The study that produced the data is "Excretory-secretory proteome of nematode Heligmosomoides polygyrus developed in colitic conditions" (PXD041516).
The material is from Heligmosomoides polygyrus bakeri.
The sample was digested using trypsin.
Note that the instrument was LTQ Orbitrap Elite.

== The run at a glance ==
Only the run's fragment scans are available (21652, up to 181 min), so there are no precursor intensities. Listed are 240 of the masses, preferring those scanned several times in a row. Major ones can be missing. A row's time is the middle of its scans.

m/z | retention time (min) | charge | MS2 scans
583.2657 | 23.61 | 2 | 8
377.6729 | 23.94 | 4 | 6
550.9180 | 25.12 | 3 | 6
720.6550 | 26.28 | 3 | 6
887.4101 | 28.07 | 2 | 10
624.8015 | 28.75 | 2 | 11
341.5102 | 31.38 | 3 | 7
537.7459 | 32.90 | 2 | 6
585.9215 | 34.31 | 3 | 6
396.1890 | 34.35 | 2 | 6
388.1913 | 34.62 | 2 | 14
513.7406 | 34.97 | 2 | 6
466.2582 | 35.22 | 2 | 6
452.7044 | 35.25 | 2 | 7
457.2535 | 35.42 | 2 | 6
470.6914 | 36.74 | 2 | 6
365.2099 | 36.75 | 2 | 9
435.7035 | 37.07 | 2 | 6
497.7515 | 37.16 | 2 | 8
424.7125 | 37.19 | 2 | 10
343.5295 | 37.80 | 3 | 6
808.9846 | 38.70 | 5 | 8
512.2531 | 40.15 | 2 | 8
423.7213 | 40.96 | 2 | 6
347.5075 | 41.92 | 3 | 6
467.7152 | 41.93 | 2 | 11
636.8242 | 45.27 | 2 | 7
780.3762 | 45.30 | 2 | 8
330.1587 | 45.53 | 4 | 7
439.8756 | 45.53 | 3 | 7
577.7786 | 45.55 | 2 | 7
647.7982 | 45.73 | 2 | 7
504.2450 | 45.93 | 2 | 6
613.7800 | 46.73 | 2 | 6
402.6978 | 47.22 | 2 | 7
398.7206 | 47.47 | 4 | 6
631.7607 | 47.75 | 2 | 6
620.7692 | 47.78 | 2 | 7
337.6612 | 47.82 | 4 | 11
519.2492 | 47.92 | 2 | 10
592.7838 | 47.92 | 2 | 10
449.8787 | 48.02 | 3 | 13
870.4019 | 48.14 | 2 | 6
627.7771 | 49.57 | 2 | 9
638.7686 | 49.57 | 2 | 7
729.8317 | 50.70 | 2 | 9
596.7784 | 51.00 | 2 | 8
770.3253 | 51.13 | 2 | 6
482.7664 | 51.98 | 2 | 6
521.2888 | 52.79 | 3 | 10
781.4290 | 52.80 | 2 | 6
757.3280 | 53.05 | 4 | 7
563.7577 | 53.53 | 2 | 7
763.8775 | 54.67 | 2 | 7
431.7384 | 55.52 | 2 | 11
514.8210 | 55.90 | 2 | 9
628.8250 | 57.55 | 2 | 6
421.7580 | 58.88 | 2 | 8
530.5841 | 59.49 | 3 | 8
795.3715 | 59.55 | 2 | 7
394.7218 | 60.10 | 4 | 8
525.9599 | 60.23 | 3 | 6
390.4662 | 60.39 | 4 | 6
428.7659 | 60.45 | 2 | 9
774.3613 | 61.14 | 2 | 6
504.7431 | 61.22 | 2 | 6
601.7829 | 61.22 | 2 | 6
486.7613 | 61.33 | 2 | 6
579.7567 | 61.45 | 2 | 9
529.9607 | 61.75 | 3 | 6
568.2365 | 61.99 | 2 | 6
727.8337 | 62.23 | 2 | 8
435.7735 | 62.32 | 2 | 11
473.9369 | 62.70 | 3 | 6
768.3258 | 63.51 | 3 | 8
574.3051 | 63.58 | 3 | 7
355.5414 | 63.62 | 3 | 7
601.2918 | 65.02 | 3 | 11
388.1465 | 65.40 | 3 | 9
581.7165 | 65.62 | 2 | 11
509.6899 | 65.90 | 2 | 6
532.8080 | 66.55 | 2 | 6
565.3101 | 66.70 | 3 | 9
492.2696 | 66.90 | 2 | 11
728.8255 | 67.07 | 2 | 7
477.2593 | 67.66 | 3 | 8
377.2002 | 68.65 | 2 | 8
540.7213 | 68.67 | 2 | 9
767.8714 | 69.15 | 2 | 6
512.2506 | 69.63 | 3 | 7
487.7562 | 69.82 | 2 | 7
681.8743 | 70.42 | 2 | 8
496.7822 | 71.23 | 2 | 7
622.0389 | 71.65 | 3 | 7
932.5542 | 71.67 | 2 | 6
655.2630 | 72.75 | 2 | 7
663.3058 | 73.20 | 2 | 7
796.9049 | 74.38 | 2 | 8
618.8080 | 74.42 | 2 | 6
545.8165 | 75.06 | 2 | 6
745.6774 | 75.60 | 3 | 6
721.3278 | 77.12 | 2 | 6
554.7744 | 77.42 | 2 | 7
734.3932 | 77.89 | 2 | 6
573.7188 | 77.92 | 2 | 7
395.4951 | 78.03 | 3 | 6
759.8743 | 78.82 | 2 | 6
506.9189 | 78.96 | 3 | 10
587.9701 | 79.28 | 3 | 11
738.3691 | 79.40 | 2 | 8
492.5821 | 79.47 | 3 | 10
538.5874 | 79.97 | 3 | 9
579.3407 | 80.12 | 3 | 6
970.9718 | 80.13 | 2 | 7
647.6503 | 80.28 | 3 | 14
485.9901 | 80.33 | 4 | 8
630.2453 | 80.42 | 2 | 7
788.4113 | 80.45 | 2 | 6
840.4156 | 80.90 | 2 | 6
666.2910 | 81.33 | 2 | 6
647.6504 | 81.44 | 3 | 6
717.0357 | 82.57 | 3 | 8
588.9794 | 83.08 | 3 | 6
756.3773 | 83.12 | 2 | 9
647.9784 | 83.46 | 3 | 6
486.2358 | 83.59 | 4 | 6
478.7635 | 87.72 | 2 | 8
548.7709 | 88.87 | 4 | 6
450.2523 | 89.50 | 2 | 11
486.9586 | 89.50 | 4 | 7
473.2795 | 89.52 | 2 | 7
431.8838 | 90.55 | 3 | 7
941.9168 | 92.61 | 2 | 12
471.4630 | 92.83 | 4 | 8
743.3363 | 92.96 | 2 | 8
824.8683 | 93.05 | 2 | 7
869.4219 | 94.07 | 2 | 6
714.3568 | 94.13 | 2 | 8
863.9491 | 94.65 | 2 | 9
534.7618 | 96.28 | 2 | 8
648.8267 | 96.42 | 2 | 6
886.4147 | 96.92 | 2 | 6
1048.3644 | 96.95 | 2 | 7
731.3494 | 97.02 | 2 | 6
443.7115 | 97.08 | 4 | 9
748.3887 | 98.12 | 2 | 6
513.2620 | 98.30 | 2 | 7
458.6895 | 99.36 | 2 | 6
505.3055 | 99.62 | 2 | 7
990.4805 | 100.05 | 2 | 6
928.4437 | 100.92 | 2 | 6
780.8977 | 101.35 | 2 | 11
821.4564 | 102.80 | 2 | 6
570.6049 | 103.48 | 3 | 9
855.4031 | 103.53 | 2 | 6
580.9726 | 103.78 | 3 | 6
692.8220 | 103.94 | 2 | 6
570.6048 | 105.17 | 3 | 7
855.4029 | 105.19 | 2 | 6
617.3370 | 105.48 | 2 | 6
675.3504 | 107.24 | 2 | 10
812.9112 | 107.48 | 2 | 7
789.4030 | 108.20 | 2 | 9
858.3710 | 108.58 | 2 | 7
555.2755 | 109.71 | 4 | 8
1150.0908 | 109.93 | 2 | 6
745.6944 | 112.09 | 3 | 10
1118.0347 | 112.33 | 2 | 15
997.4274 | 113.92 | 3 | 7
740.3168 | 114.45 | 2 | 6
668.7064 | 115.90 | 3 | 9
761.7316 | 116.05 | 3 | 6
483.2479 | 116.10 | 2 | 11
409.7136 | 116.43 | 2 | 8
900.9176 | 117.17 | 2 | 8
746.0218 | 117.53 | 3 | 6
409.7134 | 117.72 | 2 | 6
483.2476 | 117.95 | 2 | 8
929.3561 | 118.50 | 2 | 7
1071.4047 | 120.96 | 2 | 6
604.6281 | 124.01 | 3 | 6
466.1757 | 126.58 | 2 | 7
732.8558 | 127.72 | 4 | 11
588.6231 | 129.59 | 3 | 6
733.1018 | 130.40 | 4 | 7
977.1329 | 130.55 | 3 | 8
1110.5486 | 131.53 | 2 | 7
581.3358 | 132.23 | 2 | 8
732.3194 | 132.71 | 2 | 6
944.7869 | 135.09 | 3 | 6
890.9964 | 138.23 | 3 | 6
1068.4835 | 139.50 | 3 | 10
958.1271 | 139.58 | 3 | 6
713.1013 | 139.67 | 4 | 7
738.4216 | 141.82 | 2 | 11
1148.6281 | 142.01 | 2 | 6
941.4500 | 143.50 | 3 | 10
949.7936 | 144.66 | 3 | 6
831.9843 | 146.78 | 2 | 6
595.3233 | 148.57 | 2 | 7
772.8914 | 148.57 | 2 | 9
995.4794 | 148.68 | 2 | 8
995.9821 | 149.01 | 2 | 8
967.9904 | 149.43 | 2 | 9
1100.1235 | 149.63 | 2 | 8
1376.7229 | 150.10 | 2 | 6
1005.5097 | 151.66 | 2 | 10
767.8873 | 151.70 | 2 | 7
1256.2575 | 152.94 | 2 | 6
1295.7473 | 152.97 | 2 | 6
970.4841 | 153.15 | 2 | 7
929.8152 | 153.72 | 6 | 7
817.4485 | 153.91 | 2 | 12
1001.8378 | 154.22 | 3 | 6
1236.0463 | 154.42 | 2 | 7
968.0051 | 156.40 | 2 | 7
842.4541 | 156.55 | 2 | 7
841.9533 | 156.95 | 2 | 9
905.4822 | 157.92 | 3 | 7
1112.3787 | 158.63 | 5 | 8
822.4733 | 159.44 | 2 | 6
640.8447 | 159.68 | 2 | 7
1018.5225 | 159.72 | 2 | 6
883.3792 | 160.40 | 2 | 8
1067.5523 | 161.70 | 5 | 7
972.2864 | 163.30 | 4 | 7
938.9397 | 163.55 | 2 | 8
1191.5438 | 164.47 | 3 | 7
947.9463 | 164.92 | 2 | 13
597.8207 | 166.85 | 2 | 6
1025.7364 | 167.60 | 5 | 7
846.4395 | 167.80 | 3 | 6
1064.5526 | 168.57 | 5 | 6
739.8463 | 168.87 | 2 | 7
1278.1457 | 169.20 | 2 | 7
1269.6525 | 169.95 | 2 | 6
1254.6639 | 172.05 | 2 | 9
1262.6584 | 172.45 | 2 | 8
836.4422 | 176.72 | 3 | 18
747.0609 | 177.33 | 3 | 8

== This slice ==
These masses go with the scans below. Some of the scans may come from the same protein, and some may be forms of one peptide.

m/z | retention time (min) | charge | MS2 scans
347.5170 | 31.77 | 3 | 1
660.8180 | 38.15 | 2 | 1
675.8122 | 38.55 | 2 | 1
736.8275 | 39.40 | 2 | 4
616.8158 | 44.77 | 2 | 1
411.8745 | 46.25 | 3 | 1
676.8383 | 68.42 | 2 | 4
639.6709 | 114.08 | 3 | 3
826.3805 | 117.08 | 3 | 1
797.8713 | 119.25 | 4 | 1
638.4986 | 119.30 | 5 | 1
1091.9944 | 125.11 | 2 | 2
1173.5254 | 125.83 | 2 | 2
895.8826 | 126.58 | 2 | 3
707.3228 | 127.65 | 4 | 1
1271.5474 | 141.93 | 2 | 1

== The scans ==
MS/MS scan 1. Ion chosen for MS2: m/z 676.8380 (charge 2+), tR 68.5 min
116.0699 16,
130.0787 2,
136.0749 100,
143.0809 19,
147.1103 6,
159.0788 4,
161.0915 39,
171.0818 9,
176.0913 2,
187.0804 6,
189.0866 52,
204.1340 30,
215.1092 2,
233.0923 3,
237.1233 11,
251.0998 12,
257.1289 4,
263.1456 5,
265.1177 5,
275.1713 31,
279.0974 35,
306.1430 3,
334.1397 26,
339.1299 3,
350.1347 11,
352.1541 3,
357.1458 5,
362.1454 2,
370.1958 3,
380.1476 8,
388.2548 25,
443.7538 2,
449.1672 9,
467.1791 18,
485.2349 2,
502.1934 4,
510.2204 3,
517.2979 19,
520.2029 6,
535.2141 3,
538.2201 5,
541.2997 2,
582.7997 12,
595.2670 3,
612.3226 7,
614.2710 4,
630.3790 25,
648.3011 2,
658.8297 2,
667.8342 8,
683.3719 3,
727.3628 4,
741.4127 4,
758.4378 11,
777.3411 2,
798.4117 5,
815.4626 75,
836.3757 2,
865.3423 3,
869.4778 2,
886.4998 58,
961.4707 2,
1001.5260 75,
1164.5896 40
Annotated peaks: 147.1103 is y1 | 204.1340 is y2 | 275.1713 is y3 | 388.2548 is y4 | 517.2979 is y5 | 630.3790 is y6 | 758.4378 is y7 | 815.4626 is y8 | 886.4998 is y9 | 443.7538 is y9^2 | 1001.5260 is y10 | 1164.5896 is y11 | 582.7997 is y11^2 | 189.0866 is b2 | 352.1541 is b3 | 467.1791 is b4 | 538.2201 is b5 | 836.3757 is b8 | 741.4127 is y7-17 | 869.4778 is y9-17 | 334.1397 is b3-18 | 449.1672 is b4-18 | 520.2029 is b5-18 | 161.0915 is a2 | 510.2204 is a5 | 667.8342 is parent-18^2 | 237.1233 is internal TY-28 | 265.1177 is internal TY | 279.0974 is internal YD | 350.1347 is internal YDA | 380.1476 is internal TYD | 136.0749 is Imm-Y
Leading candidate: STYDAGQLELAGK
P(correct): 0.99

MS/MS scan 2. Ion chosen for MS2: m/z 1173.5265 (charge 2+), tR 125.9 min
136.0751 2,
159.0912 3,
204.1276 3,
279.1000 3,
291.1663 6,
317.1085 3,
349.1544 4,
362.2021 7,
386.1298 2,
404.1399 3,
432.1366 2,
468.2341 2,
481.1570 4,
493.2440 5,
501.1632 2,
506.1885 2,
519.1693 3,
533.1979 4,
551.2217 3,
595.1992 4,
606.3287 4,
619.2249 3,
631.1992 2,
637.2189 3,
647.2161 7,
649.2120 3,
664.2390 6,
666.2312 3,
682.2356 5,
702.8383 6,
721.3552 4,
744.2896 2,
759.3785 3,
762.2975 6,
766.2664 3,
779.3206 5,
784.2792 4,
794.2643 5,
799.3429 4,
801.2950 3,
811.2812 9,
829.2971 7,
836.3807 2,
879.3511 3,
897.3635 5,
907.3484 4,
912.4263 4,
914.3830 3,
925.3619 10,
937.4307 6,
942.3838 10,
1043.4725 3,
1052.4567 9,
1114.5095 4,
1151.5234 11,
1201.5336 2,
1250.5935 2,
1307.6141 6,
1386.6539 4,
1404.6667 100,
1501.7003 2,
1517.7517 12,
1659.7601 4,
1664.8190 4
Annotated peaks: 291.1663 is y3 | 362.2021 is y4 | 493.2440 is y5 | 606.3287 is y6 | 721.3552 is y7 | 836.3807 is y8 | 937.4307 is y9 | 1052.4567 is y10 | 1151.5234 is y11 | 1250.5935 is y12 | 1307.6141 is y13 | 1404.6667 is y14 | 702.8383 is y14^2 | 1517.7517 is y15 | 759.3785 is y15^2 | 1664.8190 is y16 | 279.1000 is b2 | 481.1570 is b4 | 595.1992 is b5 | 682.2356 is b6 | 829.2971 is b7 | 942.3838 is b8 | 1386.6539 is y14-18 | 925.3619 is b8-17 | 914.3830 is a8 | 317.1085 is internal SDN | 404.1399 is internal SDNS | 432.1366 is internal DSDN | 136.0751 is Imm-Y
Leading candidate: YDSDNSFLPGVVDTDDLMASGK
P(correct): 0.99

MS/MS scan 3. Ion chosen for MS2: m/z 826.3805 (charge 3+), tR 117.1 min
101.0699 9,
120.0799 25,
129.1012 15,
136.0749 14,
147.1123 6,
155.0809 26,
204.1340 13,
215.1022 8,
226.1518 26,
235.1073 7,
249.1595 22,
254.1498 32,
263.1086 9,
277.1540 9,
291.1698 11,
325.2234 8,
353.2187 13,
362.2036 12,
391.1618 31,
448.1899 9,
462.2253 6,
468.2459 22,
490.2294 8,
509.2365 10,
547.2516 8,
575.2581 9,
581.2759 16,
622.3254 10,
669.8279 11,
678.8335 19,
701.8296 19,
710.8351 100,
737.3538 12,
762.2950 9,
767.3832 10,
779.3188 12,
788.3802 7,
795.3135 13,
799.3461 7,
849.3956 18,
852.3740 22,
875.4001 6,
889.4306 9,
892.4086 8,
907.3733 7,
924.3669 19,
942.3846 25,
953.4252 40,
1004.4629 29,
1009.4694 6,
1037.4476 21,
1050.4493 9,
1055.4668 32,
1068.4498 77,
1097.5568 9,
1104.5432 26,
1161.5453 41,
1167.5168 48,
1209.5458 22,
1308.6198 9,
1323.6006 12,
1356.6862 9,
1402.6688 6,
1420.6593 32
Annotated peaks: 147.1123 is y1 | 204.1340 is y2 | 291.1698 is y3 | 362.2036 is y4 | 509.2365 is y5 | 622.3254 is y6 | 737.3538 is y7 | 852.3740 is y8 | 953.4252 is y9 | 1068.4498 is y10 | 1167.5168 is y11 | 1323.6006 is y13 | 1420.6593 is y14 | 710.8351 is y14^2 | 767.3832 is y15^2 | 277.1540 is b2 | 795.3135 is b7 | 942.3846 is b8 | 1055.4668 is b9 | 1209.5458 is b11 | 1308.6198 is b12 | 129.1012 is y1-18 | 788.3802 is y8-64 | 889.4306 is y9-64 | 1050.4493 is y10-18 | 575.2581 is y11-18^2 | 678.8335 is y14-64^2 | 701.8296 is y14-18^2 | 924.3669 is b8-18 | 1037.4476 is b9-18 | 249.1595 is a2 | 155.0809 is internal PG | 215.1022 is internal VD | 235.1073 is internal SF | 254.1498 is internal PGV | 353.2187 is internal PGVV | 468.2459 is internal PGVVD | 120.0799 is Imm-F | 136.0749 is Imm-Y
Leading candidate: LYDSDNSFLPGVVDTDDLM(ox)ASGK picked at isotope +2
P(correct): 0.99

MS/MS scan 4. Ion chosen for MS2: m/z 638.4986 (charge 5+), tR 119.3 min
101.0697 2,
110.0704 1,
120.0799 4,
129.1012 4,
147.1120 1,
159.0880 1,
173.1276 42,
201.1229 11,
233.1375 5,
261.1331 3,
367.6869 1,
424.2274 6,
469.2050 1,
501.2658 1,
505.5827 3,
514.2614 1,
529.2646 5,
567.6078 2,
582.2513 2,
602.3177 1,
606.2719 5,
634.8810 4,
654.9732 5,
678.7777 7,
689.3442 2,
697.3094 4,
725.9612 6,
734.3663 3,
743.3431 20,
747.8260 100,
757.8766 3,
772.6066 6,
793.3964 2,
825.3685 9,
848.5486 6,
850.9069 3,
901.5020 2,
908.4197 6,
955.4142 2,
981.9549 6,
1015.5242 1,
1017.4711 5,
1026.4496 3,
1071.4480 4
Annotated peaks: 147.1120 is y1 | 606.2719 is y6 | 734.3663 is y7 | 367.6869 is y7^2 | 424.2274 is y8^2 | 689.3442 is y13^2 | 757.8766 is y14^2 | 505.5827 is y14^3 | 793.3964 is y15^2 | 529.2646 is y15^3 | 850.9069 is y16^2 | 567.6078 is y16^3 | 908.4197 is y17^2 | 981.9549 is y18^2 | 654.9732 is y18^3 | 1017.4711 is y19^2 | 201.1229 is b2 | 129.1012 is y1-18 | 173.1276 is a2 | 101.0697 is Imm-Q | 110.0704 is Imm-H | 120.0799 is Imm-F
Leading candidate: TVSDLEHSASQAFDDAHQTATELKDEASGK
P(correct): 0.90

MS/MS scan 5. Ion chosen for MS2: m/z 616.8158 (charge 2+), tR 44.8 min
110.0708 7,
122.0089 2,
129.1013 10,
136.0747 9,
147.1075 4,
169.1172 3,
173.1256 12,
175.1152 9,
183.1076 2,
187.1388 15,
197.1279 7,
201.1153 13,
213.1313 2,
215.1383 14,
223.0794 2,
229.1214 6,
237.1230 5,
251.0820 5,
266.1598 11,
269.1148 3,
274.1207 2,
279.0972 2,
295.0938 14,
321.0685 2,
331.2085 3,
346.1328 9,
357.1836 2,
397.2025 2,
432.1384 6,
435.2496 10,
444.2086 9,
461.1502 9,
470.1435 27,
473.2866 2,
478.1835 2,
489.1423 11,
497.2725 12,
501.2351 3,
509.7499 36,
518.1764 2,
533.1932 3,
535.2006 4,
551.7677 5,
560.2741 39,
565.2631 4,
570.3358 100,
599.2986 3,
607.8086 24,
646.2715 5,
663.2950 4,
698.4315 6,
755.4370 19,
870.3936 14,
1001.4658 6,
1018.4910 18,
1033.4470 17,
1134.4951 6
Annotated peaks: 331.2085 is y3 | 473.2866 is y5 | 570.3358 is y6 | 698.4315 is y7 | 435.2496 is y9^2 | 1018.4910 is y10 | 509.7499 is y10^2 | 560.2741 is y11^2 | 215.1383 is b2 | 478.1835 is b4 | 535.2006 is b5 | 663.2950 is b6 | 1001.4658 is y10-17 | 501.2351 is y10-17^2 | 197.1279 is b2-18 | 461.1502 is b4-17 | 518.1764 is b5-17 | 646.2715 is b6-17 | 607.8086 is parent-18^2 | 321.0685 is internal C(mmts)NG
Leading candidate: LTC(mmts)NGKPAAGVR
P(correct): 0.99

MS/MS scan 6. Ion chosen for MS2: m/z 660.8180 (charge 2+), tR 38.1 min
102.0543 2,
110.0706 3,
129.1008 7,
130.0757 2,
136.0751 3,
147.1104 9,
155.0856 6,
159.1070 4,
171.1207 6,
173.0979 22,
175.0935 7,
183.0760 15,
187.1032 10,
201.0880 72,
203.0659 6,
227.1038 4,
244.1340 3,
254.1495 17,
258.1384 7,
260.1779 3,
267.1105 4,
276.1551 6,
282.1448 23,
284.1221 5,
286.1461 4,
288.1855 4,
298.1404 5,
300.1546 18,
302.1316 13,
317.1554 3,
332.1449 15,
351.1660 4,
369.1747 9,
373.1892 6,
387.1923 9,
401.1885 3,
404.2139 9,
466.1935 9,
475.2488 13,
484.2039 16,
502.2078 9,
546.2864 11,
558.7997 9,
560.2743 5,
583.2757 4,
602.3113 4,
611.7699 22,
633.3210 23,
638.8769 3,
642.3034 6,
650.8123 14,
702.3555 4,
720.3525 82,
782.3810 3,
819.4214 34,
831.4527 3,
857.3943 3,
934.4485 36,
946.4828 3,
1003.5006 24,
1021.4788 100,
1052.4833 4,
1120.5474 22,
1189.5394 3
Annotated peaks: 147.1104 is y1 | 276.1551 is y2 | 404.2139 is y3 | 475.2488 is y4 | 546.2864 is y5 | 633.3210 is y6 | 720.3525 is y7 | 819.4214 is y8 | 934.4485 is y9 | 1021.4788 is y10 | 1120.5474 is y11 | 201.0880 is b2 | 300.1546 is b3 | 387.1923 is b4 | 502.2078 is b5 | 129.1008 is y1-18 | 183.0760 is b2-18 | 282.1448 is b3-18 | 369.1747 is b4-18 | 484.2039 is b5-18 | 583.2757 is b6-18 | 102.0543 is a1 | 203.0659 is internal SD
Leading candidate: EAVSDVSSAAQEK
P(correct): 0.99

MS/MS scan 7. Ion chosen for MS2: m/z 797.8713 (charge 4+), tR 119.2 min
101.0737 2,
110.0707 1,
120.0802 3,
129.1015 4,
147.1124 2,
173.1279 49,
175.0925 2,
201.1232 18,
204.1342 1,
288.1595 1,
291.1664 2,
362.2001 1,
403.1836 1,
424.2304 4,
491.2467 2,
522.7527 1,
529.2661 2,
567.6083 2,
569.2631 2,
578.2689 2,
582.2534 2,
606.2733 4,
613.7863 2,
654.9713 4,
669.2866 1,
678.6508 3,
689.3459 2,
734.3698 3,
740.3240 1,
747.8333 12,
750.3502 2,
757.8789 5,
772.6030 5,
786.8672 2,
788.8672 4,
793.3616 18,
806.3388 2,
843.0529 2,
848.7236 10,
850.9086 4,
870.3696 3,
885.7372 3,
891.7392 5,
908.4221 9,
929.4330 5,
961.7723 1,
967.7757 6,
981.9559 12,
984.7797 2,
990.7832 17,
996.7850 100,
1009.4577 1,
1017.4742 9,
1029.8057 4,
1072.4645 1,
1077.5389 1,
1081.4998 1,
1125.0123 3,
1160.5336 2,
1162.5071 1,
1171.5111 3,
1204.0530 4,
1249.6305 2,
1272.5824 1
The same neutral mass as scan 4, in a different charge state and at about the same time. Shared peaks include scan 4's y14^2, y15^3, y16^2, y16^3, y17^2, y18^2, y18^3 and y19^2.
Annotated peaks: 147.1124 is y1 | 204.1342 is y2 | 291.1664 is y3 | 362.2001 is y4 | 491.2467 is y5 | 606.2733 is y6 | 734.3698 is y7 | 424.2304 is y8^2 | 1077.5389 is y10 | 1249.6305 is y12 | 689.3459 is y13^2 | 757.8789 is y14^2 | 529.2661 is y15^3 | 850.9086 is y16^2 | 567.6083 is y16^3 | 908.4221 is y17^2 | 981.9559 is y18^2 | 654.9713 is y18^3 | 1017.4742 is y19^2 | 678.6508 is y19^3 | 1081.4998 is y20^2 | 1125.0123 is y21^2 | 750.3502 is y21^3 | 1160.5336 is y22^2 | 1204.0530 is y23^2 | 1272.5824 is y24^2 | 848.7236 is y24^3 | 891.7392 is y25^3 | 929.4330 is y26^3 | 967.7757 is y27^3 | 996.7850 is y28^3 | 1029.8057 is y29^3 | 201.1232 is b2 | 403.1836 is b4 | 578.2689 is b11^2 | 613.7863 is b12^2 | 1171.5111 is b22^2 | 129.1015 is y1-18 | 1009.4577 is b10-18 | 569.2631 is b11-18^2 | 1162.5071 is b22-18^2 | 173.1279 is a2 | 793.3616 is parent-18^4 | 110.0707 is Imm-H | 120.0802 is Imm-F
Leading candidate: TVSDLEHSASQAFDDAHQTATELKDEASGK
P(correct): 0.99

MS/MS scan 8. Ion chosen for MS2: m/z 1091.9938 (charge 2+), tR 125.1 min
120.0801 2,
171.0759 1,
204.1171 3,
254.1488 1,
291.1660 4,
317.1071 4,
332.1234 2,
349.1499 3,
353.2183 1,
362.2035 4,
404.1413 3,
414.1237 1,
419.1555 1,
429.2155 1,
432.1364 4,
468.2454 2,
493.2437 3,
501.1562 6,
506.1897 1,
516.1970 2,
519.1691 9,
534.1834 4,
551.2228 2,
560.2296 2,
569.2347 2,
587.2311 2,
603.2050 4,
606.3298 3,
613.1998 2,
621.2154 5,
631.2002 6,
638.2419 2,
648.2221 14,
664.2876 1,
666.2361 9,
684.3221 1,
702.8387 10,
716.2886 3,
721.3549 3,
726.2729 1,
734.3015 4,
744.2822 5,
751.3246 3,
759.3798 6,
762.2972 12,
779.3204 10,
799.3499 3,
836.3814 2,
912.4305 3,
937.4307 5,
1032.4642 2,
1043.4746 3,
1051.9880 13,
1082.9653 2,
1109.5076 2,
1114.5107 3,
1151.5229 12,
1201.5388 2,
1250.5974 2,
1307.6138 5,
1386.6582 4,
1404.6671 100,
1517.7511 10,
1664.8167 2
Relative to scan 2, the neutral mass is about 163.07 Da lighter. Recurring here: scan 2's y11, y12, y13, y14, y14^2, y15, y15^2 and y16. Moved by the same mass: scan 2's b5 to 432.1364 (b4 here), b6 to 519.1691 (b5 here), b7 to 666.2361 (b6 here), b8 to 779.3204 (b7 here).
Annotated peaks: 291.1660 is y3 | 362.2035 is y4 | 493.2437 is y5 | 606.3298 is y6 | 721.3549 is y7 | 836.3814 is y8 | 937.4307 is y9 | 1151.5229 is y11 | 1250.5974 is y12 | 1307.6138 is y13 | 1404.6671 is y14 | 702.8387 is y14^2 | 1517.7511 is y15 | 759.3798 is y15^2 | 1664.8167 is y16 | 432.1364 is b4 | 519.1691 is b5 | 666.2361 is b6 | 779.3204 is b7 | 1032.4642 is b10 | 1386.6582 is y14-18 | 414.1237 is b4-18 | 501.1562 is b5-18 | 648.2221 is b6-18 | 762.2972 is b7-17 | 1114.5107 is b11-17 | 404.1413 is a4 | 638.2419 is a6 | 751.3246 is a7 | 254.1488 is internal PGV | 317.1071 is internal SDN | 349.1499 is internal NSF | 353.2183 is internal PGVV | 468.2454 is internal PGVVD | 120.0801 is Imm-F
Leading candidate: DSDNSFLPGVVDTDDLMASGK
P(correct): 0.99

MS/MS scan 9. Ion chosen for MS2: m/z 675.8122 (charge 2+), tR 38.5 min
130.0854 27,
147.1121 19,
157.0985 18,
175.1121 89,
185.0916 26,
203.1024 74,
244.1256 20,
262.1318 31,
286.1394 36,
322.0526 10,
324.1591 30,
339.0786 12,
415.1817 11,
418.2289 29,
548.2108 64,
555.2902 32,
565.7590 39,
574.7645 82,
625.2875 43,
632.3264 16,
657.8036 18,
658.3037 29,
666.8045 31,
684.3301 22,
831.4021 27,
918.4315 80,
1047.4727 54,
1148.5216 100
Annotated peaks: 147.1121 is y1 | 418.2289 is y4 | 555.2902 is y5 | 684.3301 is y6 | 831.4021 is y7 | 918.4315 is y8 | 1047.4727 is y9 | 1148.5216 is y10 | 574.7645 is y10^2 | 625.2875 is y11^2 | 203.1024 is b2 | 130.0854 is y1-17 | 244.1256 is y2-18 | 565.7590 is y10-18^2 | 185.0916 is b2-18 | 286.1394 is b3-18 | 415.1817 is b4-18 | 666.8045 is parent-18^2 | 157.0985 is internal GV
Leading candidate: TTTESFEHGVDK
P(correct): 0.99

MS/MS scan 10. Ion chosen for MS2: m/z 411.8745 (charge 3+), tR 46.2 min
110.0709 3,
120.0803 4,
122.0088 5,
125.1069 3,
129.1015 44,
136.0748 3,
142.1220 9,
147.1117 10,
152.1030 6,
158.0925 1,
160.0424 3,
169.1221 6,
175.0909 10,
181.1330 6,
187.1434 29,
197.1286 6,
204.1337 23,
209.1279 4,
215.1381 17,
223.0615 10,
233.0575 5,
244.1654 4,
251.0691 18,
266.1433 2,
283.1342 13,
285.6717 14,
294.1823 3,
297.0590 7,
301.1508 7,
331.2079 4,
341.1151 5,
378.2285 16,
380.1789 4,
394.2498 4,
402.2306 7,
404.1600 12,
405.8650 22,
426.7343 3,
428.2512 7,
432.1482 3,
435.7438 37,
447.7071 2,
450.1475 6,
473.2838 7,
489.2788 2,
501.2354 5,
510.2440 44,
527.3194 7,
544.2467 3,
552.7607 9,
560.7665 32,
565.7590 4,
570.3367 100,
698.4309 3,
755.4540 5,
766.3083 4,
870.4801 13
Compared with scan 5, this peptide measures about 0.98 Da heavier. Recurring here: scan 5's b2, y3, y5, y6 and y7. Shifted by that mass, divided by the ion's charge: that scan's y9^2 to 435.7438, y10^2 to 510.2440, y11^2 to 560.7665.
Annotated peaks: 331.2079 is y3 | 473.2838 is y5 | 570.3367 is y6 | 285.6717 is y6^2 | 698.4309 is y7 | 755.4540 is y8 | 378.2285 is y8^2 | 870.4801 is y9 | 435.7438 is y9^2 | 510.2440 is y10^2 | 560.7665 is y11^2 | 215.1381 is b2 | 158.0925 is y1-17 | 197.1286 is b2-18 | 187.1434 is a2 | 301.1508 is internal N(deam)GK | 450.1475 is internal C(mmts)N(deam)GK
Leading candidate: LTC(mmts)N(deam)GKPAAGVR
P(correct): 0.99

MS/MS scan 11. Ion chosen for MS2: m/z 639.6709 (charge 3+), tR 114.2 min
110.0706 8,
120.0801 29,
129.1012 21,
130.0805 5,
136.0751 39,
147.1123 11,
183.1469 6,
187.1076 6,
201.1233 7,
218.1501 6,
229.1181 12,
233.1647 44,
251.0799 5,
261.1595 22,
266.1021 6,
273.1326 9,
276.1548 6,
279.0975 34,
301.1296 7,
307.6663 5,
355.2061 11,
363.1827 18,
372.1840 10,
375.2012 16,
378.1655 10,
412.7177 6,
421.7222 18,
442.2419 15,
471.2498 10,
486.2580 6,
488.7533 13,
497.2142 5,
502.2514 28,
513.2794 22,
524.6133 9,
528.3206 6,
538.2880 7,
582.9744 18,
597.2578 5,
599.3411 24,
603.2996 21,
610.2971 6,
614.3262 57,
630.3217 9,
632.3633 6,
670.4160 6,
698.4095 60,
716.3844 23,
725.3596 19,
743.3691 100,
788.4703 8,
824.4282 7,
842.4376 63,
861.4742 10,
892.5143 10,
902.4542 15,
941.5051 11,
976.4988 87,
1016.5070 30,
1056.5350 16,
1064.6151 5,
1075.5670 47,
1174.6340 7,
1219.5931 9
Annotated peaks: 147.1123 is y1 | 218.1501 is y2 | 355.2061 is y3 | 442.2419 is y4 | 513.2794 is y5 | 614.3262 is y6 | 307.6663 is y6^2 | 743.3691 is y7 | 372.1840 is y7^2 | 842.4376 is y8 | 421.7222 is y8^2 | 941.5051 is y9 | 1056.5350 is y10 | 1219.5931 is y11 | 610.2971 is y11^2 | 716.3844 is y13^2 | 486.2580 is b4 | 599.3411 is b5 | 698.4095 is b6 | 861.4742 is b7 | 976.4988 is b8 | 488.7533 is b8^2 | 1075.5670 is b9 | 538.2880 is b9^2 | 1174.6340 is b10 | 129.1012 is y1-18 | 201.1233 is y2-17 | 725.3596 is y7-18 | 363.1827 is y7-18^2 | 824.4282 is y8-18 | 412.7177 is y8-18^2 | 670.4160 is a6 | 229.1181 is internal VE | 279.0975 is internal YD | 378.1655 is internal VYD | 110.0706 is Imm-H | 136.0751 is Imm-Y
Leading candidate: KVEELVYDVVETASHAK
P(correct): 0.99

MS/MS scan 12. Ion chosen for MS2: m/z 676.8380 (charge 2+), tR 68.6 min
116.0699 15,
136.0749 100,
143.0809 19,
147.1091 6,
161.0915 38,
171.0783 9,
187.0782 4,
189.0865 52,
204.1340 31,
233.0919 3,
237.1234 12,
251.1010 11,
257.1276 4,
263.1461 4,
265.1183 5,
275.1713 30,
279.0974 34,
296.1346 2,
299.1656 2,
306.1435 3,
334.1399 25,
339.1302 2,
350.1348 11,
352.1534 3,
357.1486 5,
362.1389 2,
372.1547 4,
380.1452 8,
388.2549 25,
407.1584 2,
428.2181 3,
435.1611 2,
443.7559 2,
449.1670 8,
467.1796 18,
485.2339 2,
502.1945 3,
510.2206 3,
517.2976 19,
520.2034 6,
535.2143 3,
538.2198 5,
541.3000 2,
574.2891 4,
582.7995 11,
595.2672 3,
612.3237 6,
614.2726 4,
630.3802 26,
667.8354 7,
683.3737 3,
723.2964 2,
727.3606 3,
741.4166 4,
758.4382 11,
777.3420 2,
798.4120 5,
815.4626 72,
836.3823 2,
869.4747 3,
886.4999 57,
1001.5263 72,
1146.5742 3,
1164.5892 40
The same precursor as scan 1 and at about the same time. The peaks in common include that scan's y6, y7, y8, y9, y9^2, y10, y11 and y11^2.
Annotated peaks: 204.1340 is y2 | 275.1713 is y3 | 388.2549 is y4 | 517.2976 is y5 | 630.3802 is y6 | 758.4382 is y7 | 815.4626 is y8 | 886.4999 is y9 | 443.7559 is y9^2 | 1001.5263 is y10 | 1164.5892 is y11 | 582.7995 is y11^2 | 189.0865 is b2 | 352.1534 is b3 | 467.1796 is b4 | 538.2198 is b5 | 723.2964 is b7 | 836.3823 is b8 | 741.4166 is y7-17 | 869.4747 is y9-17 | 1146.5742 is y11-18 | 574.2891 is y11-17^2 | 171.0783 is b2-18 | 334.1399 is b3-18 | 449.1670 is b4-18 | 520.2034 is b5-18 | 161.0915 is a2 | 510.2206 is a5 | 667.8354 is parent-18^2 | 237.1234 is internal TY-28 | 251.1010 is internal YD-28 | 265.1183 is internal TY | 279.0974 is internal YD | 350.1348 is internal YDA | 372.1547 is internal DAGQ | 380.1452 is internal TYD | 407.1584 is internal YDAG | 136.0749 is Imm-Y
Leading candidate: STYDAGQLELAGK
P(correct): 0.99

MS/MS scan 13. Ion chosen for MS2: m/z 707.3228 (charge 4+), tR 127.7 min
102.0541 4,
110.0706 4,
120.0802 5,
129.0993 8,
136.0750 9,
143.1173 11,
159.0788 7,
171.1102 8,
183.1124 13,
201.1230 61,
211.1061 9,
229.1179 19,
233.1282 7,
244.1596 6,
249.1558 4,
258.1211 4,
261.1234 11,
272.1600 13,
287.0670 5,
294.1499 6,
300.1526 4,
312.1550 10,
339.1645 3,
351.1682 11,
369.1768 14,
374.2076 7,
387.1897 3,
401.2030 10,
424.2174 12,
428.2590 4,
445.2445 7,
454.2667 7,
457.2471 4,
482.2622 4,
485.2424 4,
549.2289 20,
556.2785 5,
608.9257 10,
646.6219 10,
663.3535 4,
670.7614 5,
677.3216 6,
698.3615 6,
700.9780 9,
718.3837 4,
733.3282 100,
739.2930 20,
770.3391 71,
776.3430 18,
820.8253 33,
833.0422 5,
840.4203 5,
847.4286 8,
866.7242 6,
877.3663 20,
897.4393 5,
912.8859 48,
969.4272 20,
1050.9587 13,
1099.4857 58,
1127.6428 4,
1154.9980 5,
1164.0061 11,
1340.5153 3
Annotated peaks: 549.2289 is y4 | 677.3216 is y5 | 339.1645 is y5^2 | 847.4286 is y7 | 424.2174 is y7^2 | 1340.5153 is y11 | 670.7614 is y11^2 | 739.2930 is y12^2 | 820.8253 is y13^2 | 877.3663 is y14^2 | 912.8859 is y15^2 | 608.9257 is y15^3 | 969.4272 is y16^2 | 646.6219 is y16^3 | 1050.9587 is y17^2 | 700.9780 is y17^3 | 1099.4857 is y18^2 | 733.3282 is y18^3 | 1164.0061 is y19^2 | 776.3430 is y19^3 | 833.0422 is y21^3 | 866.7242 is y22^3 | 229.1179 is b2 | 387.1897 is b4 | 1154.9980 is y19-18^2 | 211.1061 is b2-18 | 312.1550 is b3-18 | 369.1768 is b4-18 | 482.2622 is b5-18 | 102.0541 is a1 | 201.1230 is a2 | 233.1282 is internal PY-28 | 261.1234 is internal PY | 272.1600 is internal TGI | 300.1526 is internal GIE | 374.2076 is internal PYI | 401.2030 is internal TGIE | 445.2445 is internal PYIA | 110.0706 is Imm-H | 136.0750 is Imm-Y
Leading candidate: EVTGIEPYIAIYHDC(mmts)NDGIKPC(mmts)QR
P(correct): 0.99

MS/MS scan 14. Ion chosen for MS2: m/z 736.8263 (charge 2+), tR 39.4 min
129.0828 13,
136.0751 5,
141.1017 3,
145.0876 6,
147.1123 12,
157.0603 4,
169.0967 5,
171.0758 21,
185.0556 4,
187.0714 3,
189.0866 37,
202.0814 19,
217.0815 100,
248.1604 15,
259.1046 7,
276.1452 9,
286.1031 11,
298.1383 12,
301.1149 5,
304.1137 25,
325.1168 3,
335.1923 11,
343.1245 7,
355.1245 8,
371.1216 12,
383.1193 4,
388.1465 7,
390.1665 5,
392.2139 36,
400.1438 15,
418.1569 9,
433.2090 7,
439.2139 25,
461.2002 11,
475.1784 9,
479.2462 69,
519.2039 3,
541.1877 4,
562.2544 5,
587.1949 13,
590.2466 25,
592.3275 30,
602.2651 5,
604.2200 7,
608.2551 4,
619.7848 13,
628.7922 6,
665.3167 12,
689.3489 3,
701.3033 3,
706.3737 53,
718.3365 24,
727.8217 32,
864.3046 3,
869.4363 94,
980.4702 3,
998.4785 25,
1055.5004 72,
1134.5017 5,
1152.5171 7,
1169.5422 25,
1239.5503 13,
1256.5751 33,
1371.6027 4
Annotated peaks: 147.1123 is y1 | 248.1604 is y2 | 335.1923 is y3 | 392.2139 is y4 | 479.2462 is y5 | 592.3275 is y6 | 706.3737 is y7 | 869.4363 is y8 | 998.4785 is y9 | 1055.5004 is y10 | 1169.5422 is y11 | 1256.5751 is y12 | 628.7922 is y12^2 | 1371.6027 is y13 | 217.0815 is b2 | 304.1137 is b3 | 418.1569 is b4 | 475.1784 is b5 | 604.2200 is b6 | 689.3489 is y7-17 | 980.4702 is y9-18 | 1152.5171 is y11-17 | 1239.5503 is y12-17 | 619.7848 is y12-18^2 | 286.1031 is b3-18 | 400.1438 is b4-18 | 587.1949 is b6-17 | 864.3046 is b8-17 | 189.0866 is a2 | 727.8217 is parent-18^2 | 187.0714 is internal GE | 202.0814 is internal SN | 259.1046 is internal SNG | 301.1149 is internal NGE | 388.1465 is internal SNGE | 136.0751 is Imm-Y
Leading candidate: TDSNGEYNLSGSTK
P(correct): 0.99

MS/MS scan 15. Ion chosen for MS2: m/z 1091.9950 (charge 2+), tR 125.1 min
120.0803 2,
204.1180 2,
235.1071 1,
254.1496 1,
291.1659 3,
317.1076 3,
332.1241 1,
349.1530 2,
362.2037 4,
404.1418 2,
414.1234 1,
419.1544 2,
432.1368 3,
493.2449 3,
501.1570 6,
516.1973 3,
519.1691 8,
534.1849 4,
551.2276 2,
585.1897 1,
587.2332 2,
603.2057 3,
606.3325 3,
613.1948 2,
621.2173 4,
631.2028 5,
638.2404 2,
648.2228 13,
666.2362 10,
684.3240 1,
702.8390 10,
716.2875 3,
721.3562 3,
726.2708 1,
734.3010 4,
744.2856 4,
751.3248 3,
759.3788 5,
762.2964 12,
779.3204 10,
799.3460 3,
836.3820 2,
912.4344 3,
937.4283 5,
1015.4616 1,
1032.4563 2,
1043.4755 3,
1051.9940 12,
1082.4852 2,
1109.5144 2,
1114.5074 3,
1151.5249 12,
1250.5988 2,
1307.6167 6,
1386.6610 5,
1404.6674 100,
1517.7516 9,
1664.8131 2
Same precursor as scan 8 and at about the same time. Shared peaks include that scan's y11, y12, y13, y14, y14^2, y15, y15^2 and y16.
Annotated peaks: 291.1659 is y3 | 362.2037 is y4 | 493.2449 is y5 | 606.3325 is y6 | 721.3562 is y7 | 836.3820 is y8 | 937.4283 is y9 | 1151.5249 is y11 | 1250.5988 is y12 | 1307.6167 is y13 | 1404.6674 is y14 | 702.8390 is y14^2 | 1517.7516 is y15 | 759.3788 is y15^2 | 1664.8131 is y16 | 432.1368 is b4 | 519.1691 is b5 | 666.2362 is b6 | 779.3204 is b7 | 1032.4563 is b10 | 1386.6610 is y14-18 | 414.1234 is b4-18 | 501.1570 is b5-18 | 648.2228 is b6-18 | 762.2964 is b7-17 | 1114.5074 is b11-17 | 404.1418 is a4 | 638.2404 is a6 | 751.3248 is a7 | 235.1071 is internal SF | 254.1496 is internal PGV | 317.1076 is internal SDN | 349.1530 is internal NSF | 120.0803 is Imm-F
Leading candidate: DSDNSFLPGVVDTDDLMASGK
P(correct): 0.99

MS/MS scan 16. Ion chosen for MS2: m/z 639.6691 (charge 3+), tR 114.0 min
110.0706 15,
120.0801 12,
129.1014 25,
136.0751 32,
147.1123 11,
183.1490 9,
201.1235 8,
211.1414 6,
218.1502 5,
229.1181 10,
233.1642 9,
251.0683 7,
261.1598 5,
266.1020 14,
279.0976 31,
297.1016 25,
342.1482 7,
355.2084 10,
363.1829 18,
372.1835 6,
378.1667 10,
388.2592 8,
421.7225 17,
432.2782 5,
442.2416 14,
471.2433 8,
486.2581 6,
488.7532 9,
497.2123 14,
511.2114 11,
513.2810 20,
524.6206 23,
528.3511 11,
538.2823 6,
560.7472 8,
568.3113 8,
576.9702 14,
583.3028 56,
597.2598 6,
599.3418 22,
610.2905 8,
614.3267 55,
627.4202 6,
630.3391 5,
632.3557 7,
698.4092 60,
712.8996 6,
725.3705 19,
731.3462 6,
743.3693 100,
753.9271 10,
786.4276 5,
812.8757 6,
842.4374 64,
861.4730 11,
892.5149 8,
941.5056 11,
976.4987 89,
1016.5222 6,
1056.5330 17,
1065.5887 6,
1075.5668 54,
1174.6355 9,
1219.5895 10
The same precursor as scan 11 and at about the same time. Shared peaks include scan 11's y5, y6, y7, y8, y8^2, y9, y10 and y11.
Annotated peaks: 147.1123 is y1 | 218.1502 is y2 | 355.2084 is y3 | 442.2416 is y4 | 513.2810 is y5 | 614.3267 is y6 | 743.3693 is y7 | 842.4374 is y8 | 421.7225 is y8^2 | 941.5056 is y9 | 1056.5330 is y10 | 1219.5895 is y11 | 486.2581 is b4 | 599.3418 is b5 | 698.4092 is b6 | 861.4730 is b7 | 976.4987 is b8 | 488.7532 is b8^2 | 1075.5668 is b9 | 538.2823 is b9^2 | 1174.6355 is b10 | 129.1014 is y1-18 | 201.1235 is y2-17 | 363.1829 is y7-18^2 | 211.1414 is b2-17 | 229.1181 is internal VE | 279.0976 is internal YD | 378.1667 is internal VYD | 471.2433 is internal VEEL | 110.0706 is Imm-H | 136.0751 is Imm-Y
Leading candidate: KVEELVYDVVETASHAK
P(correct): 0.99

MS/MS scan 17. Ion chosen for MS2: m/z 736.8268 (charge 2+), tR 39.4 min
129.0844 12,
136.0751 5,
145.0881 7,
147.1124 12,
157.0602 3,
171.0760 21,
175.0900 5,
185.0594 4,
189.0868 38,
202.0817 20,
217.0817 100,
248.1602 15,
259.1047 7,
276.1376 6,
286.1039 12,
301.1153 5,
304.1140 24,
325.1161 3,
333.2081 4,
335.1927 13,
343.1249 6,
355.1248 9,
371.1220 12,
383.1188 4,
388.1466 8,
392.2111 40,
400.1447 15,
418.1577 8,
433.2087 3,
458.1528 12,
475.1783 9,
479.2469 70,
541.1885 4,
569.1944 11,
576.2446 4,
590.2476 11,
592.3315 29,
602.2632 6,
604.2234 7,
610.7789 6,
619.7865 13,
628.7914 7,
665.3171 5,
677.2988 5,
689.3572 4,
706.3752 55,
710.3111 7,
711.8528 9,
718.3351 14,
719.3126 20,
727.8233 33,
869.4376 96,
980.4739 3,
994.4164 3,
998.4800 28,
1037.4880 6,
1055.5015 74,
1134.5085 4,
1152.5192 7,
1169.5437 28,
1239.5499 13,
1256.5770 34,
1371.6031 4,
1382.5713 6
The same precursor as scan 14 and at about the same time. Recurring here: scan 14's y7, y8, y9, y10, y11, y12, y12^2 and y13.
Annotated peaks: 147.1124 is y1 | 248.1602 is y2 | 335.1927 is y3 | 392.2111 is y4 | 479.2469 is y5 | 592.3315 is y6 | 706.3752 is y7 | 869.4376 is y8 | 998.4800 is y9 | 1055.5015 is y10 | 1169.5437 is y11 | 1256.5770 is y12 | 628.7914 is y12^2 | 1371.6031 is y13 | 217.0817 is b2 | 304.1140 is b3 | 418.1577 is b4 | 475.1783 is b5 | 604.2234 is b6 | 994.4164 is b9 | 980.4739 is y9-18 | 1037.4880 is y10-18 | 1152.5192 is y11-17 | 1239.5499 is y12-17 | 619.7865 is y12-18^2 | 677.2988 is y13-18^2 | 286.1039 is b3-18 | 400.1447 is b4-18 | 458.1528 is b5-17 | 189.0868 is a2 | 727.8233 is parent-18^2 | 202.0817 is internal SN | 259.1047 is internal SNG | 301.1153 is internal NGE | 388.1466 is internal SNGE | 136.0751 is Imm-Y
Leading candidate: TDSNGEYNLSGSTK
P(correct): 0.99

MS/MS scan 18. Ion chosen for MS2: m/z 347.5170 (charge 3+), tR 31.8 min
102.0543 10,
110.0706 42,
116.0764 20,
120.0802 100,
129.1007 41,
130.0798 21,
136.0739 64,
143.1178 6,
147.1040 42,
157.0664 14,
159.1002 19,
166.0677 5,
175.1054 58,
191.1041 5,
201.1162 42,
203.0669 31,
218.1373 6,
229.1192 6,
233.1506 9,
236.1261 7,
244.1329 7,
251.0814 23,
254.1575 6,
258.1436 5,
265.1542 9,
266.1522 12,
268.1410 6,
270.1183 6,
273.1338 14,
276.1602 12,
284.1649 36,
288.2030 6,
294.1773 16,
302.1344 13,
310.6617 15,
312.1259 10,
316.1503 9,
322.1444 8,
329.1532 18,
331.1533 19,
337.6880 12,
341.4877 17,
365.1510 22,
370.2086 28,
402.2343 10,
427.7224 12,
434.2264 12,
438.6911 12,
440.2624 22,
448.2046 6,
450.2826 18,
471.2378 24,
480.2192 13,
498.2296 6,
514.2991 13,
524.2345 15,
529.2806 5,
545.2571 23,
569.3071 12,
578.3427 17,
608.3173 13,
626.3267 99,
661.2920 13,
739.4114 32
Annotated peaks: 440.2624 is y4 | 569.3071 is y5 | 626.3267 is y6 | 739.4114 is y7 | 370.2086 is y7^2 | 427.7224 is y8^2 | 471.2378 is y9^2 | 302.1344 is b3 | 129.1007 is y1-18 | 608.3173 is y6-18 | 316.1503 is internal SDL | 102.0543 is Imm-E | 110.0706 is Imm-H
Leading candidate: VSDLGEGVHK
P(correct): 0.95

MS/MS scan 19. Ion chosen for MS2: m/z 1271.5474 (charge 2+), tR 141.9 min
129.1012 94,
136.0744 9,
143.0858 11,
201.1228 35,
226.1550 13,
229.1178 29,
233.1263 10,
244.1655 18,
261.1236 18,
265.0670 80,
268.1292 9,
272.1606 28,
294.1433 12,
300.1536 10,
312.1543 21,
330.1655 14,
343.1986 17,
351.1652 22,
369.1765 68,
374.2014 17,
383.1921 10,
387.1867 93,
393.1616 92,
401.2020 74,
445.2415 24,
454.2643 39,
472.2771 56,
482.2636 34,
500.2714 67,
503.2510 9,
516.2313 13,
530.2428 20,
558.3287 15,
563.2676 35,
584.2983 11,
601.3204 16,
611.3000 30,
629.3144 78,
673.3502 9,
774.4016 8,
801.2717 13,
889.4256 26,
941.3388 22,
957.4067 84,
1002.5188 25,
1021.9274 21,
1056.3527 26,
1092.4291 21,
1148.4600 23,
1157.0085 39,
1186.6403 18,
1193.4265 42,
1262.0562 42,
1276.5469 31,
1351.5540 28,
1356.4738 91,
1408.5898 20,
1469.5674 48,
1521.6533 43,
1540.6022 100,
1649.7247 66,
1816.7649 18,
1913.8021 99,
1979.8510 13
Against scan 13, the neutral mass is about 284.18 Da lighter. Recurring here: scan 13's b2 and b4. Shifted by that mass, divided by the ion's charge: that scan's y11 to 1056.3527 (y9 here), y18^2 to 957.4067 (y16^2 here), y19^2 to 1021.9274 (y17^2 here).
Annotated peaks: 265.0670 is y2 | 393.1616 is y3 | 563.2676 is y5 | 941.3388 is y8 | 1056.3527 is y9 | 1193.4265 is y10 | 1356.4738 is y11 | 1469.5674 is y12 | 1540.6022 is y13 | 1816.7649 is y15 | 1913.8021 is y16 | 957.4067 is y16^2 | 1021.9274 is y17^2 | 229.1178 is b2 | 330.1655 is b3 | 387.1867 is b4 | 500.2714 is b5 | 629.3144 is b6 | 889.4256 is b8 | 1002.5188 is b9 | 1186.6403 is b11 | 1979.8510 is b17 | 312.1543 is b3-18 | 369.1765 is b4-18 | 482.2636 is b5-18 | 611.3000 is b6-18 | 201.1228 is a2 | 472.2771 is a5 | 601.3204 is a6 | 226.1550 is internal KP | 233.1263 is internal PY-28 | 261.1236 is internal PY | 272.1606 is internal TGI | 300.1536 is internal GIE | 401.2020 is internal TGIE | 445.2415 is internal PYIA | 503.2510 is internal IEPY | 558.3287 is internal PYIAI | 136.0744 is Imm-Y
Leading candidate: EVTGIEPYIAIYHDC(mmts)NDGIKPC(mmts)
P(correct): 0.90

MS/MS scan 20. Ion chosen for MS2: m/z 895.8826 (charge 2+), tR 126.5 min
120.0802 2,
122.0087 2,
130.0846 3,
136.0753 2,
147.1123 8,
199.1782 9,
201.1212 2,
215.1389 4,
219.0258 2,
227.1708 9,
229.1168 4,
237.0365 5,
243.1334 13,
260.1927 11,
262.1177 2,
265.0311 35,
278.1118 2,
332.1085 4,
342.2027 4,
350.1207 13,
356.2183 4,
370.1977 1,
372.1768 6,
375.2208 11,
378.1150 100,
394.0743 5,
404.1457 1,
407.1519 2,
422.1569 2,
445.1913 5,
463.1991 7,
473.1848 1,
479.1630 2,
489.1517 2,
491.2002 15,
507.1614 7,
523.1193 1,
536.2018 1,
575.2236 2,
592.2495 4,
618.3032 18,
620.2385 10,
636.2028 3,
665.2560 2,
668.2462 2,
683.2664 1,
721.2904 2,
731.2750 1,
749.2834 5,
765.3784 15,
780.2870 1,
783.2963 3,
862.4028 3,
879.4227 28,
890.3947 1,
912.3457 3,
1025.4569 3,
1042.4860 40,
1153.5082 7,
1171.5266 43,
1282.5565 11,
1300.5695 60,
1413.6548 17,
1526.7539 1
Annotated peaks: 147.1123 is y1 | 260.1927 is y2 | 375.2208 is y3 | 618.3032 is y5 | 765.3784 is y6 | 879.4227 is y7 | 1042.4860 is y8 | 1171.5266 is y9 | 1300.5695 is y10 | 1413.6548 is y11 | 1526.7539 is y12 | 265.0311 is b2 | 378.1150 is b3 | 491.2002 is b4 | 620.2385 is b5 | 749.2834 is b6 | 912.3457 is b7 | 130.0846 is y1-17 | 862.4028 is y7-17 | 1025.4569 is y8-17 | 1153.5082 is y9-18 | 1282.5565 is y10-18 | 473.1848 is b4-18 | 731.2750 is b6-18 | 122.0087 is a1 | 237.0365 is a2 | 350.1207 is a3 | 592.2495 is a5 | 721.2904 is a6 | 201.1212 is internal DL-28 | 215.1389 is internal LE-28 | 229.1168 is internal DL | 243.1334 is internal LE | 262.1177 is internal NF | 278.1118 is internal YN | 342.2027 is internal DLL | 356.2183 is internal LLE | 372.1768 is internal LEE | 404.1457 is internal EEY-18 | 422.1569 is internal EEY | 536.2018 is internal EEYN | 120.0802 is Imm-F | 136.0753 is Imm-Y
Leading candidate: C(mmts)DLLEEYNFNEDLK
P(correct): 0.99

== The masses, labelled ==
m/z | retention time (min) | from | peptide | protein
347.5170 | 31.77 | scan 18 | VSDLGEGVHK | Late embryogenesis abundant protein (A0A3P8D4H1)
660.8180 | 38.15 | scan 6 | EAVSDVSSAAQEK | Late embryogenesis abundant protein (A0A3P8D4H1)
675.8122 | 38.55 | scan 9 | TTTESFEHGVDK | Late embryogenesis abundant protein (A0A3P8D4H1)
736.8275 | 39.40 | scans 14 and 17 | TDSNGEYNLSGSTK | Transthyretin-like family protein (A0A183FSN3)
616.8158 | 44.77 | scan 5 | LTC(mmts)NGKPAAGVR | Transthyretin-like family protein (A0A183FSN3)
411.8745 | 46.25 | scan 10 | LTC(mmts)N(deam)GKPAAGVR | Transthyretin-like family protein (A0A183FSN3)
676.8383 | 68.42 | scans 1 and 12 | STYDAGQLELAGK | Transthyretin-like family protein (A0A183FSN3)
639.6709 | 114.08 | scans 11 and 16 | KVEELVYDVVETASHAK | Late embryogenesis abundant protein (A0A3P8D4H1)
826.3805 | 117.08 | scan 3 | LYDSDNSFLPGVVDTDDLM(ox)ASGK picked at isotope +2 | Transthyretin-like family protein (A0A183FSN3)
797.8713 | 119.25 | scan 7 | TVSDLEHSASQAFDDAHQTATELKDEASGK | Late embryogenesis abundant protein (A0A3P8D4H1)
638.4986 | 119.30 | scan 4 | TVSDLEHSASQAFDDAHQTATELKDEASGK | Late embryogenesis abundant protein (A0A3P8D4H1)
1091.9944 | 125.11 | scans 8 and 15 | DSDNSFLPGVVDTDDLMASGK | Transthyretin-like family protein (A0A183FSN3)
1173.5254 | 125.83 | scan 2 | YDSDNSFLPGVVDTDDLMASGK | Transthyretin-like family protein (A0A183FSN3)
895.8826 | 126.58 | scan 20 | C(mmts)DLLEEYNFNEDLK | SCP domain-containing protein (A0A183FQW2)
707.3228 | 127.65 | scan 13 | EVTGIEPYIAIYHDC(mmts)NDGIKPC(mmts)QR | Transthyretin-like family protein (A0A183FSN3)
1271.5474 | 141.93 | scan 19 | EVTGIEPYIAIYHDC(mmts)NDGIKPC(mmts) | Transthyretin-like family protein (A0A183FSN3)

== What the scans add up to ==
- Scans 1, 2, 3, 5, 8, 10, 12, 13, 14, 15, 17 and 19: 8 peptides of Transthyretin-like family protein (HPBE_LOCUS10974, A0A183FSN3). These scans cover residues 31-42, 45-105 and 124-136 of its 146 residues.
- Scans 4, 6, 7, 9, 11, 16 and 18: 5 peptides of Late embryogenesis abundant protein (HPBE_LOCUS12191, A0A3P8D4H1). These scans cover residues 402-423, 463-475, 701-730 and 788-804 of its 1120 residues.